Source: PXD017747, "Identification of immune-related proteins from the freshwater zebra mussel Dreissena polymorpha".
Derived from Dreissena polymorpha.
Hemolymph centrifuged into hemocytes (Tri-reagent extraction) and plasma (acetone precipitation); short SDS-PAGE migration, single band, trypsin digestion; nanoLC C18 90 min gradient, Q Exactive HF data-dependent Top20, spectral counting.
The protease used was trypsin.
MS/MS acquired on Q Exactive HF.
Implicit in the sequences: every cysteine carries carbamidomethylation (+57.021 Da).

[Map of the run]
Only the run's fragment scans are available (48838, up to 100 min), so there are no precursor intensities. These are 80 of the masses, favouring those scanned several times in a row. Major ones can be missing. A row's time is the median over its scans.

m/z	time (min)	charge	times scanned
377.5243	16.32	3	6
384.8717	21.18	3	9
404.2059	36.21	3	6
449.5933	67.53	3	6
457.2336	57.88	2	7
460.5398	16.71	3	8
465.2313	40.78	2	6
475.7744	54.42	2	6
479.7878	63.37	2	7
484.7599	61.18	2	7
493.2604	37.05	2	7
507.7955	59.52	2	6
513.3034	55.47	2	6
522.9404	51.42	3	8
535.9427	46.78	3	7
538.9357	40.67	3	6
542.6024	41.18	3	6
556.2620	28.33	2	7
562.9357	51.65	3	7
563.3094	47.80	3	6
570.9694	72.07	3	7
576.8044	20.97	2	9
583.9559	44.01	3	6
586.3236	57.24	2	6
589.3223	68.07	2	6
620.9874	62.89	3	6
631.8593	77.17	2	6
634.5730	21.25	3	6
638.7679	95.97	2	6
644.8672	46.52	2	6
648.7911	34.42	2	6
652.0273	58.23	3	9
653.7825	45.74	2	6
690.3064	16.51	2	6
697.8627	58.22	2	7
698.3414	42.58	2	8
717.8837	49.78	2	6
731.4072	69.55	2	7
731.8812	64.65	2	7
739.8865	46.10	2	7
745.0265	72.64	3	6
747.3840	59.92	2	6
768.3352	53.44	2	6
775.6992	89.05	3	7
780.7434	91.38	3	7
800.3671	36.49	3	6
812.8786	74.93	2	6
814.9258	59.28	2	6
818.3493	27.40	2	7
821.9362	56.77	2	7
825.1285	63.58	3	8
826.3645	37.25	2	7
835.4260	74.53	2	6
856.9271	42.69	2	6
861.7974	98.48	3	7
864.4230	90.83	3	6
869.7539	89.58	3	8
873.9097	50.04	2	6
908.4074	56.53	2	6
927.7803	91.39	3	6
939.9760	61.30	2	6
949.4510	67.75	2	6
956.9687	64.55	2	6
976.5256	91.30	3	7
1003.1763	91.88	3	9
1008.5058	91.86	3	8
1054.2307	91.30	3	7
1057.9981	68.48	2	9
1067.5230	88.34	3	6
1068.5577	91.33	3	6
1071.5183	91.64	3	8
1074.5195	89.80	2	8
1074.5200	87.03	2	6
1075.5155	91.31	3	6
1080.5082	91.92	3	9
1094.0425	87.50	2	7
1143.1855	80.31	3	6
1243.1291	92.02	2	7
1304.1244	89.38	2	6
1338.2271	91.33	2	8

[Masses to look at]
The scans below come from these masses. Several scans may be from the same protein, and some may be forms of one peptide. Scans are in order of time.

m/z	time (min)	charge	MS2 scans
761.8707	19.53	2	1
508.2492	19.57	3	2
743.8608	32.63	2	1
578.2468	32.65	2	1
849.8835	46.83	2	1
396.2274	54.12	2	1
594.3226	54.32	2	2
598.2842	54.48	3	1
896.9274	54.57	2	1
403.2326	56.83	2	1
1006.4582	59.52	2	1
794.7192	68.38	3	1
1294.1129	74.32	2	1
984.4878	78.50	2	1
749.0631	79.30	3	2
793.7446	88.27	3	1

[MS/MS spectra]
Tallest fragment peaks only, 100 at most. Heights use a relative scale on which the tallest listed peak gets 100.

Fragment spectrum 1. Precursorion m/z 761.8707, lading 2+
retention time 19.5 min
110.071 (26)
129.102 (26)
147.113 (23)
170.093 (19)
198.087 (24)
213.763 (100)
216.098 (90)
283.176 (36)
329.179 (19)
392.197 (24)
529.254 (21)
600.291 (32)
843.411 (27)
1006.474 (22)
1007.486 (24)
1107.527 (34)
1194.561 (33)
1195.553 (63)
Peak annotations:
mz,ion
147.113,y1
392.197,y3
529.254,y4
600.291,y5
843.411,y7
1006.474,y8
1107.527,y9
1194.561,y10
216.098,b3
329.179,b4
129.102,y1-H2O
198.087,b3-H2O
110.071,immonium H
1007.486,y8 isotope
Putative peptide: GGTISTYKDAHNMK 0.99
Source protein: Tr-type G domain-containing protein (DPMN_107685, A0A9D4K7C8)

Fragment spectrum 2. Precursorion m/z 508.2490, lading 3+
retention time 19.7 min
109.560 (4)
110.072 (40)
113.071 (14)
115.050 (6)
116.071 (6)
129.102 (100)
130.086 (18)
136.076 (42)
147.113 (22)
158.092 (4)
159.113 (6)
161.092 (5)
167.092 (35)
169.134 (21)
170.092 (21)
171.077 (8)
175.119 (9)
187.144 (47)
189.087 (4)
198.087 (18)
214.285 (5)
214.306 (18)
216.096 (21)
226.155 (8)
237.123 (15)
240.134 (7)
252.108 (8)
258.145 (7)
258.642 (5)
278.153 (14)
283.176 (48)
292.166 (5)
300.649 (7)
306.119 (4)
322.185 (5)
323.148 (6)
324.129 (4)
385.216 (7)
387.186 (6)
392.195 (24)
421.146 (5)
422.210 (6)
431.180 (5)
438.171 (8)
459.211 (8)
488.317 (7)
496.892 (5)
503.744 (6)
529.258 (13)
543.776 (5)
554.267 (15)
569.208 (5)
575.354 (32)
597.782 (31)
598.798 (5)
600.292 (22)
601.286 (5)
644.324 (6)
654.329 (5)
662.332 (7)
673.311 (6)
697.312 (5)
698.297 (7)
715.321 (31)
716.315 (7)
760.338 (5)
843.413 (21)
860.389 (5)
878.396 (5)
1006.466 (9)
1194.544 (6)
Same neutral mass as scan 1, at another charge and at about the same time. Recurring here: scan 1's b3, y1, y3, y4, y5, y7, y8 and y10.
Peak annotations:
mz,ion
147.113,y1
278.153,y2
392.195,y3
529.258,y4
600.292,y5
300.649,y5^2
715.321,y6
843.413,y7
422.210,y7^2
1006.466,y8
503.744,y8^2
554.267,y9^2
1194.544,y10
597.782,y10^2
654.329,y11^2
115.050,b2
216.096,b3
129.102,y1-H2O
130.086,y1-NH3
697.312,y6-H2O
698.297,y6-NH3
198.087,b3-H2O
161.092,internal-ST-CO
171.077,internal-ST-H2O
189.087,internal-ST
252.108,internal-HN
292.166,internal-YK
323.148,internal-AHN
324.129,internal-DAH
438.171,internal-DAHN
110.072,immonium H
136.076,immonium Y
Putative peptide: GGTISTYKDAHNMK 0.99
Source protein: Tr-type G domain-containing protein (DPMN_107685, A0A9D4K7C8)

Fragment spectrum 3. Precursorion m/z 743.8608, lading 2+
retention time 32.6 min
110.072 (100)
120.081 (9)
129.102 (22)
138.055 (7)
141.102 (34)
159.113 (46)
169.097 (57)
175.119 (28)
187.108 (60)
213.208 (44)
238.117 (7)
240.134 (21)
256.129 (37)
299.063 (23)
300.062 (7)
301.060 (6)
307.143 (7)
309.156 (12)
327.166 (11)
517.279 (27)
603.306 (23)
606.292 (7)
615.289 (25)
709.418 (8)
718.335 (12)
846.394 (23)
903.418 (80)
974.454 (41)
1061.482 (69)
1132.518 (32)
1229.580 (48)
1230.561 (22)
Peak annotations:
mz,ion
175.119,y1
603.306,y5
718.335,y6
846.394,y8
903.418,y9
974.454,y10
1061.482,y11
1132.518,y12
1229.580,y13
615.289,y13^2
187.108,b2
606.292,y13-H2O^2
169.097,b2-H2O
240.134,b3-H2O
159.113,a2
238.117,internal-PAS-H2O
256.129,internal-PAS
327.166,internal-APAS
Putative peptide: SVAPASAGGADEVAER 0.99
Source protein: HP domain-containing protein (DPMN_188841, A0A9D4IBQ5)

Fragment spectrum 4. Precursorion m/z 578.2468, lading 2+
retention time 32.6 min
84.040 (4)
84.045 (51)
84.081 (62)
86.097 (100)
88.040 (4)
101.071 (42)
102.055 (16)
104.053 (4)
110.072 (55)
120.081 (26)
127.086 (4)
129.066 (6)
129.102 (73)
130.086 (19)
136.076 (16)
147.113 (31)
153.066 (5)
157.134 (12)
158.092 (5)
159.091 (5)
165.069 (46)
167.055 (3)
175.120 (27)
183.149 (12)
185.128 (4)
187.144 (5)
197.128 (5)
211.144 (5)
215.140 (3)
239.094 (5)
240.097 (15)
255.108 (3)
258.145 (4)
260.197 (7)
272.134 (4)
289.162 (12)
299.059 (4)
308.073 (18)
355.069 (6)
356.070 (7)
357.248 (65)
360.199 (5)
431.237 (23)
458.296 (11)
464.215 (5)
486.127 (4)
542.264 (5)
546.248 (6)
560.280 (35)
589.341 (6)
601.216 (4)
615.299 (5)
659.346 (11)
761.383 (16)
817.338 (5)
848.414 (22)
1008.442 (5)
Peak annotations:
mz,ion
147.113,y1
260.197,y2
357.248,y3
458.296,y4
589.341,y5
761.383,y7
848.414,y8
1008.442,y9
308.073,b2
129.102,y1-H2O
130.086,y1-NH3
546.248,precursor-CH4SO^2
84.081,immonium K-NH3
86.097,immonium L/I
88.040,immonium D
104.053,immonium M
Putative peptide: M[Oxidation]CSGDMTPLK 0.99
Source protein: Tr-type G domain-containing protein (DPMN_107685, A0A9D4K7C8)

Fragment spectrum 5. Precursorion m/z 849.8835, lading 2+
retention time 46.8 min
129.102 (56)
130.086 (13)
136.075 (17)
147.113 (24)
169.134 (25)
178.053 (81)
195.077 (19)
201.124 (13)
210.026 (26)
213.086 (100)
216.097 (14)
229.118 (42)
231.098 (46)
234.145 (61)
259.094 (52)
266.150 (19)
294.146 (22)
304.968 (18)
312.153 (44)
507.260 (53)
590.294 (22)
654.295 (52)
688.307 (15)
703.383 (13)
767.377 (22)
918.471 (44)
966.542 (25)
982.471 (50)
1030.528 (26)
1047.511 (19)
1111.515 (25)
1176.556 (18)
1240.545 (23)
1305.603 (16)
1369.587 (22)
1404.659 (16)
Peak annotations:
mz,ion
147.113,y1
234.145,y2
507.260,y4
654.295,y5
767.377,y6
982.471,y8
1111.515,y9
1240.545,y10
1369.587,y11
231.098,b2
129.102,y1-H2O
130.086,y1-NH3
590.294,y5-CH4SO
703.383,y6-CH4SO
918.471,y8-CH4SO
1047.511,y9-CH4SO
1176.556,y10-CH4SO
1305.603,y11-CH4SO
1404.659,y12-CH4SO
213.086,b2-H2O
312.153,b3-H2O
201.124,internal-TV
216.097,internal-SQ
229.118,internal-VE
259.094,internal-EE
Putative peptide: ETVEEESQIM[Oxidation]CLSK 0.99
Source protein: Tr-type G domain-containing protein (DPMN_107685, A0A9D4K7C8)

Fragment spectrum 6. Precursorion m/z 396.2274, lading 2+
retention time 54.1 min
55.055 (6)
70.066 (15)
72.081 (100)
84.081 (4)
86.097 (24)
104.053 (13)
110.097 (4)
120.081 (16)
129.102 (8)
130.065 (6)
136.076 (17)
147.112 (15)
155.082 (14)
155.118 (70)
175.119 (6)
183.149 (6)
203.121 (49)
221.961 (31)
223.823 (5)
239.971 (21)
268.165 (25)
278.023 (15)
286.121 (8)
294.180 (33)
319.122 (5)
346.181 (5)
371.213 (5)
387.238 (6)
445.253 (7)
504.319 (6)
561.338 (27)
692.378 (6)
Peak annotations:
mz,ion
147.112,y1
294.180,y2
504.319,y4
561.338,y5
692.378,y6
129.102,y1-H2O
203.121,a2
155.082,internal-GP
268.165,internal-GPL
286.121,internal-MGP
70.066,immonium P
72.081,immonium V
84.081,immonium K-NH3
86.097,immonium L/I
104.053,immonium M
120.081,immonium F
Putative peptide: VMGPLFK 0.99
Source protein: Serine/threonine protein phosphatase 2A regulatory subunit (DPMN_096078, A0A9D4L8K3)

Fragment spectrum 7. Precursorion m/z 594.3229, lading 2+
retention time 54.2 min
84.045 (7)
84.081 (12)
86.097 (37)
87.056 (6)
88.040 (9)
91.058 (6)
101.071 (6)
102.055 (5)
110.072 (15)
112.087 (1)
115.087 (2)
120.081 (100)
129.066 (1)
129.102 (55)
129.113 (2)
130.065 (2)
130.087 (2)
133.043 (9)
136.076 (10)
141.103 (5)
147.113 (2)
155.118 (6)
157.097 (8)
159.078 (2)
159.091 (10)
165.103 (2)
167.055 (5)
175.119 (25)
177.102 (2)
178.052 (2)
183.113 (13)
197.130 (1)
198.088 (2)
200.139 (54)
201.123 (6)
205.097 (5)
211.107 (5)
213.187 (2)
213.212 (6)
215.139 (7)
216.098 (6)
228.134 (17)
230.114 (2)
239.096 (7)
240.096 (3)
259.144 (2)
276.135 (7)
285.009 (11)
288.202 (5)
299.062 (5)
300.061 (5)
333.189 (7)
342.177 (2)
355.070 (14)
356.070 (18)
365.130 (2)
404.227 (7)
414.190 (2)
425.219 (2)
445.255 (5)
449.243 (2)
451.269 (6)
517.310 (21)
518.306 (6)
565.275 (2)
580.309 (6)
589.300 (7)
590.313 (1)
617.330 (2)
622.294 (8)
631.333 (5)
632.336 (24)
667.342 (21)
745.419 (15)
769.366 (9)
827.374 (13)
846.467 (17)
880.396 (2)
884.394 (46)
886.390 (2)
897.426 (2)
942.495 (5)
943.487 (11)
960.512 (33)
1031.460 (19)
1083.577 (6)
Peak annotations:
mz,ion
175.119,y1
333.189,y3
404.227,y4
517.310,y5
632.336,y6
745.419,y7
846.467,y8
960.512,y9
228.134,b2
342.177,b3
942.495,y9-H2O
943.487,y9-NH3
211.107,b2-NH3
425.219,b4-H2O
87.056,a1
200.139,a2
230.114,internal-AGT
86.097,immonium L/I
88.040,immonium D
112.087,immonium R-NH3
129.113,immonium R
Putative peptide: NLNTLDLAGTR 0.99
Source protein: Uncharacterized protein (DPMN_118365, A0A9D4GMZ2)
Probable co-eluting peptide: GVFGCSEYIR, charge 2, m/z 594.28; its peaks: b2 157.097, y2 288.202, y3 451.269, y4 580.309, y5 667.342, y6 827.374, y7 884.394, y8 1031.460

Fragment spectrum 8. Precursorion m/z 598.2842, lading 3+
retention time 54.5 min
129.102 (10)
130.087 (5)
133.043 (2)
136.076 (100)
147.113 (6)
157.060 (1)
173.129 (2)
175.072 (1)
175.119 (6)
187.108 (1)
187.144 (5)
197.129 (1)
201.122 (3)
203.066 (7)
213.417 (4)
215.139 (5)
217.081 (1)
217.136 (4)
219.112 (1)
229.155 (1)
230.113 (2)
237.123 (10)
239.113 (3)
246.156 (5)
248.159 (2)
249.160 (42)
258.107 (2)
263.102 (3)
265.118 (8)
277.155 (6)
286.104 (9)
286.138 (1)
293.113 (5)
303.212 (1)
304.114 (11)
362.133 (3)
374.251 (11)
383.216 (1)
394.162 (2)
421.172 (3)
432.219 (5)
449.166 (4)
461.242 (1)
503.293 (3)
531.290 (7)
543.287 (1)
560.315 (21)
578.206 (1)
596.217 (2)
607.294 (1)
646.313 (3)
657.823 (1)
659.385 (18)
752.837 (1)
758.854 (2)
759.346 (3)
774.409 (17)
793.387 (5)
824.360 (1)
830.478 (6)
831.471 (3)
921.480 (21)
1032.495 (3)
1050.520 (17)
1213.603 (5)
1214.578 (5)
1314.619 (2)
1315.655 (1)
Peak annotations:
mz,ion
147.113,y1
303.212,y2
374.251,y3
503.293,y4
560.315,y5
659.385,y6
774.409,y7
921.480,y8
461.242,y8^2
1050.520,y9
1213.603,y10
607.294,y10^2
1314.619,y11
657.823,y11^2
758.854,y13^2
277.155,b2
129.102,y1-H2O
130.087,y1-NH3
543.287,y5-NH3
1032.495,y9-H2O
249.160,a2
173.129,internal-LS-CO
175.072,internal-SD-CO
201.122,internal-LS
203.066,internal-SD
217.081,internal-DT
237.123,internal-TY-CO
258.107,internal-GEA
263.102,internal-FD
265.118,internal-TY
286.104,internal-SDT-H2O
286.138,internal-VGE
293.113,internal-YE
304.114,internal-SDT
394.162,internal-TYE
136.076,immonium Y
Putative peptide: YLSDTYEFDVGEARK 0.99
Source protein: Tr-type G domain-containing protein (DPMN_107685, A0A9D4K7C8)

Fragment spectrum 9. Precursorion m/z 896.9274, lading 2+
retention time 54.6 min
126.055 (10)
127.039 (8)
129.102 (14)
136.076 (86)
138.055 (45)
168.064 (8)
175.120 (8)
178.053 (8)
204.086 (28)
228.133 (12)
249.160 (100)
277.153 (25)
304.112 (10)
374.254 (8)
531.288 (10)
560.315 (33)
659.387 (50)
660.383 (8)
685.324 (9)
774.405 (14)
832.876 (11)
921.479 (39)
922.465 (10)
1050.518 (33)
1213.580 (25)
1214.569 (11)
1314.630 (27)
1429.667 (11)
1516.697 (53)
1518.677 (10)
Same neutral mass as scan 8, at another charge and at about the same time. The peaks in common include that scan's y3, y5, y6, y7, y8, y9, y10 and y11.
Peak annotations:
mz,ion
374.254,y3
560.315,y5
659.387,y6
774.405,y7
921.479,y8
1050.518,y9
1213.580,y10
1314.630,y11
1429.667,y12
1516.697,y13
277.153,b2
129.102,y1-H2O
249.160,a2
304.112,internal-SDT
136.076,immonium Y
Putative peptide: YLSDTYEFDVGEARK 0.99
Source protein: Tr-type G domain-containing protein (DPMN_107685, A0A9D4K7C8)

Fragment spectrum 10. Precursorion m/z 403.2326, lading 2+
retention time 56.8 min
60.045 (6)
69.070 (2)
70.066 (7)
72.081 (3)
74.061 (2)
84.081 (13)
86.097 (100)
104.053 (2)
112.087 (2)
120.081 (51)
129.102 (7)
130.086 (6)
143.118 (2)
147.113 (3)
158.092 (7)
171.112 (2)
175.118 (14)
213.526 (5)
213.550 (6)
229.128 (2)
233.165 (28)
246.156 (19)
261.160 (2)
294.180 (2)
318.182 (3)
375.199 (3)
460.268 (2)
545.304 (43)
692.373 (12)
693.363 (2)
Peak annotations:
mz,ion
175.118,y1
246.156,y2
375.199,y3
545.304,y5
692.373,y6
261.160,b2
318.182,b3
158.092,y1-NH3
229.128,y2-NH3
233.165,a2
143.118,internal-GL-CO
171.112,internal-GL
86.097,immonium L/I
112.087,immonium R-NH3
120.081,immonium F
Putative peptide: IFGLEAR 0.99
Source protein: Uncharacterized protein (DPMN_118365, A0A9D4GMZ2)

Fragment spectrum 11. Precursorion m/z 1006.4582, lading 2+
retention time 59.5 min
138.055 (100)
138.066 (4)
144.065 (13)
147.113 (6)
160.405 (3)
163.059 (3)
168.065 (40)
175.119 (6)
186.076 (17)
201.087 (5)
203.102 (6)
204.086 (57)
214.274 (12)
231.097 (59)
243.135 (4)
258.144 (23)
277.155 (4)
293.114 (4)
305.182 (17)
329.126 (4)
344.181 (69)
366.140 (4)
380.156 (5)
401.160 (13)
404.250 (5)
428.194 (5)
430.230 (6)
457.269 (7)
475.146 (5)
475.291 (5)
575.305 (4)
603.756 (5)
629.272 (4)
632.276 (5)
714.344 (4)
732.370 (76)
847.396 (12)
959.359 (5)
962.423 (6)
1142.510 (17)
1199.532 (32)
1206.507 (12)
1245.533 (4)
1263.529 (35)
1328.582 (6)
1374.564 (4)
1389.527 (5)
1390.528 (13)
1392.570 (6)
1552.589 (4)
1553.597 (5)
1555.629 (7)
Peak annotations:
mz,ion
147.113,y1
305.182,y3
404.250,y4
475.291,y5
732.370,y7
847.396,y8
962.423,y9
1206.507,y11
603.756,y11^2
1263.529,y12
632.276,y12^2
1392.570,y13
1555.629,y14
231.097,b2
344.181,b3
457.269,b4
1142.510,y11-CH4SO
1199.532,y12-CH4SO
1245.533,y12-H2O
1328.582,y13-CH4SO
1374.564,y13-H2O
203.102,a2
243.135,internal-EL
258.144,internal-VGT
277.155,internal-LY
293.114,internal-YE
329.126,internal-PCA
428.194,internal-PCAV
475.146,internal-PM[Oxidation]DD
Putative peptide: TELLYEGPM[Oxidation]DDPCAVGTK 0.99
Source protein: Tr-type G domain-containing protein (DPMN_107685, A0A9D4K7C8)

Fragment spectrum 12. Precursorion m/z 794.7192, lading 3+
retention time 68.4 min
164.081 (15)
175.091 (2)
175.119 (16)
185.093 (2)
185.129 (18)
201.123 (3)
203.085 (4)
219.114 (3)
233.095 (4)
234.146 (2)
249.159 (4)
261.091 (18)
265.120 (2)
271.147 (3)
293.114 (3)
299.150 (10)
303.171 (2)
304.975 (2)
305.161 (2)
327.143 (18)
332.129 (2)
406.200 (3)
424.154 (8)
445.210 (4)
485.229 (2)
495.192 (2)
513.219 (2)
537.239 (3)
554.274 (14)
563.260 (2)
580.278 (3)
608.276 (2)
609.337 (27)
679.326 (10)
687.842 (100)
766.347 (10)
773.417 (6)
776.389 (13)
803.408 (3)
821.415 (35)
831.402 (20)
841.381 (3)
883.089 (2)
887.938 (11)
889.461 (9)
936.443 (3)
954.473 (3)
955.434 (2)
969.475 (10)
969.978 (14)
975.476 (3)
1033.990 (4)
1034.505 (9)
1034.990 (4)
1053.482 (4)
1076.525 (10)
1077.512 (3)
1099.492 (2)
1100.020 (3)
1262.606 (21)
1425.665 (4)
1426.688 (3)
Peak annotations:
mz,ion
175.119,y1
609.337,y5
821.415,y7
936.443,y8
687.842,y12^2
831.402,y15^2
887.938,y16^2
969.475,y17^2
1033.990,y18^2
185.129,b2
445.210,b4
608.276,b5
305.161,y2-NH3
803.408,y7-H2O
679.326,y12-NH3^2
580.278,a5
175.091,internal-AM-CO
203.085,internal-AM
233.095,internal-ME-CO
261.091,internal-ME
265.120,internal-EY-CO
293.114,internal-EY
332.129,internal-AME
406.200,internal-EYI
424.154,internal-MEY
495.192,internal-AMEY
537.239,internal-MEYI
969.978,y17^2 isotope
Putative peptide: LAMEYIATDPANRDPDTSVFR 0.99
Source protein: HP domain-containing protein (DPMN_188841, A0A9D4IBQ5)

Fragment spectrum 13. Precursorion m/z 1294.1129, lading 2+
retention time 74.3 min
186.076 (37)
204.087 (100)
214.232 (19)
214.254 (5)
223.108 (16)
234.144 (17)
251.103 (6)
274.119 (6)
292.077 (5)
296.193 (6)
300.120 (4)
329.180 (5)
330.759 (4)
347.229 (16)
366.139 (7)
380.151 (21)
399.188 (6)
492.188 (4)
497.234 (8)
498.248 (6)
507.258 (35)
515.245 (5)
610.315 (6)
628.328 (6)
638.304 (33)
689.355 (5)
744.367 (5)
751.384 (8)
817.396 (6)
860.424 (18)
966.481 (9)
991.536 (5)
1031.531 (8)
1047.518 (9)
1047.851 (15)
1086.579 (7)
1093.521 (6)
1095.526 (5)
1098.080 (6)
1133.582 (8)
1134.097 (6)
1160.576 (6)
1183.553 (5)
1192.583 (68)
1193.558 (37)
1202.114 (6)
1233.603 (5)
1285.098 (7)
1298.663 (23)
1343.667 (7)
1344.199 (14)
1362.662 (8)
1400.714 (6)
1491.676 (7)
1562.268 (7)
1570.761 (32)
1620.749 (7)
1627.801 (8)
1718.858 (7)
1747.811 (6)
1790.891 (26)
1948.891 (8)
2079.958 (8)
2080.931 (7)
Peak annotations:
mz,ion
234.144,y2
347.229,y3
507.258,y4
638.304,y5
751.384,y6
966.481,y8
1095.526,y9
1192.583,y20^2
300.120,b3
399.188,b4
498.248,b5
1233.603,b11
1362.662,b12
1491.676,b13
1620.749,b14
1948.891,b17
2079.958,b18
1183.553,y20-H2O^2
1285.098,precursor-NH3^2
329.180,internal-SQI
Putative peptide: SDPVVSYRETVEEESQIMCLSK isolated at M+1 0.99
Source protein: Tr-type G domain-containing protein (DPMN_107685, A0A9D4K7C8)

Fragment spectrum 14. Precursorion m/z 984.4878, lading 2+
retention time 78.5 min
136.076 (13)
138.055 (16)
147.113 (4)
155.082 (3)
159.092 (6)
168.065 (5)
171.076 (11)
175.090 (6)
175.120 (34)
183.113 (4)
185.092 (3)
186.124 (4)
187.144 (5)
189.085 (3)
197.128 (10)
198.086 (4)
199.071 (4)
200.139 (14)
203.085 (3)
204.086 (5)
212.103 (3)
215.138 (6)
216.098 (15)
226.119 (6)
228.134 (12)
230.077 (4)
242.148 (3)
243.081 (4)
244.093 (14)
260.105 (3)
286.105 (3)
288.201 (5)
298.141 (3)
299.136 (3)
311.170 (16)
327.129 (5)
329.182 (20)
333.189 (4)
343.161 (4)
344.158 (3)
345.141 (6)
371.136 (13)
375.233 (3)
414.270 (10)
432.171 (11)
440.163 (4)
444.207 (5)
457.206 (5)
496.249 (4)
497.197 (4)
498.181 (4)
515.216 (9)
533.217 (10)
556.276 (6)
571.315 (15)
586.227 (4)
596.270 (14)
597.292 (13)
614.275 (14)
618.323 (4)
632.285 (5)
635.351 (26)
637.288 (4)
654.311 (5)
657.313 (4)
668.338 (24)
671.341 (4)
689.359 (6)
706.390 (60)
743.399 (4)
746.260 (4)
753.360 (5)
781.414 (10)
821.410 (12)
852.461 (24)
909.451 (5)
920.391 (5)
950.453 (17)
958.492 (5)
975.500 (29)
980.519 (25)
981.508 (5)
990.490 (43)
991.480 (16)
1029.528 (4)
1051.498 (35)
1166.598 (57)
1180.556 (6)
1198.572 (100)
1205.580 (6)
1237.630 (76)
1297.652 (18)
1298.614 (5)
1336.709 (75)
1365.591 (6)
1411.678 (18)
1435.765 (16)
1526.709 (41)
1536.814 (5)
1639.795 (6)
Peak annotations:
mz,ion
175.120,y1
288.201,y2
375.233,y3
635.351,y5
706.390,y6
821.410,y7
950.453,y8
1051.498,y9
1198.572,y10
1297.652,y11
1411.678,y12
1526.709,y13
1639.795,y14
215.138,b2
329.182,b3
671.341,b6
618.323,y5-NH3
689.359,y6-NH3
1180.556,y10-H2O
197.128,b2-H2O
311.170,b3-H2O
654.311,b6-NH3
187.144,a2
975.500,precursor-H2O^2
343.161,internal-NID
444.207,internal-TNID
457.206,internal-NIDN
136.076,immonium Y
Putative peptide: LTNIDNVFTEDAPYSLR 0.99
Source protein: Uncharacterized protein (DPMN_118365, A0A9D4GMZ2)

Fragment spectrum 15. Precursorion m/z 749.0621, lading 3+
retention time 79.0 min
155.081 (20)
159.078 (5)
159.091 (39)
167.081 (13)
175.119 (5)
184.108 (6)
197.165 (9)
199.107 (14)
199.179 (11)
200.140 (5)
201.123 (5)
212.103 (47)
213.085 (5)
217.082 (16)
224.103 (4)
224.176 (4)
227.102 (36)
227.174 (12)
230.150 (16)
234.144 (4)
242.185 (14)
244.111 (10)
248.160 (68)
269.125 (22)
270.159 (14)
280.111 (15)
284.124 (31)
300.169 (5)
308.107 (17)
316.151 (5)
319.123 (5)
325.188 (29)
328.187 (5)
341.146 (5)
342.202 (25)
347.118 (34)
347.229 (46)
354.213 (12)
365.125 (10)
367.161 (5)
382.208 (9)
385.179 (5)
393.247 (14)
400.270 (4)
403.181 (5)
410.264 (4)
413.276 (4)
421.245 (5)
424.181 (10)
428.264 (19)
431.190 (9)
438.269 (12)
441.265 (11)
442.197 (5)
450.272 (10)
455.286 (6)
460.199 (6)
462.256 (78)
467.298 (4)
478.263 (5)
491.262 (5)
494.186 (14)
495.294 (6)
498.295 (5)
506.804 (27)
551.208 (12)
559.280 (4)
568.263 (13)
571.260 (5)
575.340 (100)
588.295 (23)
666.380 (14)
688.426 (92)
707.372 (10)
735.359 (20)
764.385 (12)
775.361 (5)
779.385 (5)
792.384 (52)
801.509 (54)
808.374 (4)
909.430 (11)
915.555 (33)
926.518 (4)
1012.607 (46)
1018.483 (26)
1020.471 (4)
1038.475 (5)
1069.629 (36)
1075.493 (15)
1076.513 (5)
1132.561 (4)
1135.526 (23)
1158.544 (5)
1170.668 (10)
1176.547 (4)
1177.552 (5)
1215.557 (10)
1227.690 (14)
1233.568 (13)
Peak annotations:
mz,ion
248.160,y2
347.229,y3
462.256,y4
575.340,y5
688.426,y6
801.509,y7
915.555,y8
1012.607,y9
506.804,y9^2
1069.629,y10
1170.668,y11
1227.690,y12
242.185,b2
428.264,b3
588.295,b4
735.359,b5
792.384,b6
1018.483,b8
1075.493,b9
1176.547,b10
1233.568,b11
779.385,b14^2
230.150,y2-H2O
498.295,y9-NH3^2
224.176,b2-H2O
571.260,b4-NH3
775.361,b6-NH3
1158.544,b10-H2O
1215.557,b11-H2O
400.270,a3
707.372,a5
155.081,internal-GP
159.078,internal-GT
184.108,internal-PN-CO
199.107,internal-PE-CO
199.179,internal-LL-CO
201.123,internal-VT
212.103,internal-PN
227.102,internal-PE
227.174,internal-LL
269.125,internal-GPN
280.111,internal-CF-CO
284.124,internal-GPE
300.169,internal-IW
308.107,internal-CF
316.151,internal-DVT
319.123,internal-WC-CO
325.188,internal-PNL
328.187,internal-IDV
341.146,internal-GPEG
342.202,internal-LID
347.118,internal-WC
365.125,internal-CFG
382.208,internal-GPNL
431.190,internal-FGPE
438.269,internal-PNLL
455.286,internal-LLID
460.199,internal-IWC
494.186,internal-WCF
551.208,internal-WCFG
666.380,internal-PNLLID
159.091,immonium W
1177.552,b10 isotope
Putative peptide: KIWCFGPEGTGPNLLIDVTK 0.99
Source protein: Tr-type G domain-containing protein (DPMN_107685, A0A9D4K7C8)

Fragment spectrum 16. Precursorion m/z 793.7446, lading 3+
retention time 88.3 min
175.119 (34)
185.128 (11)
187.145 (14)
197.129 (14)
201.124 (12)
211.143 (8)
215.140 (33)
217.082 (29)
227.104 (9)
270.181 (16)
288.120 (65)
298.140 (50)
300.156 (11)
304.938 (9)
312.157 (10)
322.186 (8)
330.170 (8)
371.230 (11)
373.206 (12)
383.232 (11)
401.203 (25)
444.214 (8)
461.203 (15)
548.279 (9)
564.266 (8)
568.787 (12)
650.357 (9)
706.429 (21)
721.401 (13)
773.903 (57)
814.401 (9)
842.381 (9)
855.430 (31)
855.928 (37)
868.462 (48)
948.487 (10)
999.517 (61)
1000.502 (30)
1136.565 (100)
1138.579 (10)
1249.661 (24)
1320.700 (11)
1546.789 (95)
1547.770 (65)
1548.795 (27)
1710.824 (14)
Peak annotations:
mz,ion
175.119,y1
322.186,y2
650.357,y5
721.401,y6
868.462,y7
999.517,y8
1136.565,y9
568.787,y9^2
1249.661,y10
1320.700,y11
1546.789,y13
773.903,y13^2
855.430,y14^2
270.181,b3
371.230,b4
185.128,internal-AI
187.145,internal-IT-CO
197.129,internal-IT-H2O
215.140,internal-IT
217.082,internal-TD
227.104,internal-PE
288.120,internal-TDA
298.140,internal-PEA
300.156,internal-DAI
312.157,internal-ITD-H2O
330.170,internal-ITD
401.203,internal-ITDA
461.203,internal-YPEA
855.928,y14^2 isotope
Putative peptide: GVITDAIYPEAIHMFATNLFR 0.99
Source protein: Serine/threonine protein phosphatase 2A regulatory subunit (DPMN_096078, A0A9D4L8K3)

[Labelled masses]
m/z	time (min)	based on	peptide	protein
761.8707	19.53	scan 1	GGTISTYKDAHNMK	Tr-type G domain-containing protein (A0A9D4K7C8)
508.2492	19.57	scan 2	GGTISTYKDAHNMK	Tr-type G domain-containing protein (A0A9D4K7C8)
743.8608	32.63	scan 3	SVAPASAGGADEVAER	HP domain-containing protein (A0A9D4IBQ5)
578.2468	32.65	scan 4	M[Oxidation]CSGDMTPLK	Tr-type G domain-containing protein (A0A9D4K7C8)
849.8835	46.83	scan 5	ETVEEESQIM[Oxidation]CLSK	Tr-type G domain-containing protein (A0A9D4K7C8)
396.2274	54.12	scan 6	VMGPLFK	Serine/threonine protein phosphatase 2A regulatory subunit (A0A9D4L8K3)
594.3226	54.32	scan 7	NLNTLDLAGTR	Uncharacterized protein (A0A9D4GMZ2)
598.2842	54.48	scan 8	YLSDTYEFDVGEARK	Tr-type G domain-containing protein (A0A9D4K7C8)
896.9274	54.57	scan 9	YLSDTYEFDVGEARK	Tr-type G domain-containing protein (A0A9D4K7C8)
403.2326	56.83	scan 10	IFGLEAR	Uncharacterized protein (A0A9D4GMZ2)
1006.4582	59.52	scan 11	TELLYEGPM[Oxidation]DDPCAVGTK	Tr-type G domain-containing protein (A0A9D4K7C8)
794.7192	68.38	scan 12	LAMEYIATDPANRDPDTSVFR	HP domain-containing protein (A0A9D4IBQ5)
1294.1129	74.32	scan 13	SDPVVSYRETVEEESQIMCLSK isolated at M+1	Tr-type G domain-containing protein (A0A9D4K7C8)
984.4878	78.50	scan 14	LTNIDNVFTEDAPYSLR	Uncharacterized protein (A0A9D4GMZ2)
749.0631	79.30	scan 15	KIWCFGPEGTGPNLLIDVTK	Tr-type G domain-containing protein (A0A9D4K7C8)
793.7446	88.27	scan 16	GVITDAIYPEAIHMFATNLFR	Serine/threonine protein phosphatase 2A regulatory subunit (A0A9D4L8K3)

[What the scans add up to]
- Scans 1, 2, 4, 5, 8, 9, 11, 13 and 15: 7 peptides of Tr-type G domain-containing protein (DPMN_107685, A0A9D4K7C8). These scans cover residues 265-274, 363-380, 476-489, 567-588 and 628-661 of its 689 residues.
- Scans 3 and 12: 2 peptides of HP domain-containing protein (DPMN_188841, A0A9D4IBQ5). These scans cover residues 262-277 and 706-726 of its 848 residues.
- Scans 6 and 16: 2 peptides of Serine/threonine protein phosphatase 2A regulatory subunit (DPMN_096078, A0A9D4L8K3). These scans cover residues 145-165 and 383-389 of its 591 residues.
- Scans 7, 10 and 14: 3 peptides of Uncharacterized protein (DPMN_118365, A0A9D4GMZ2). These scans cover residues 149-155, 309-319 and 489-505 of its 981 residues.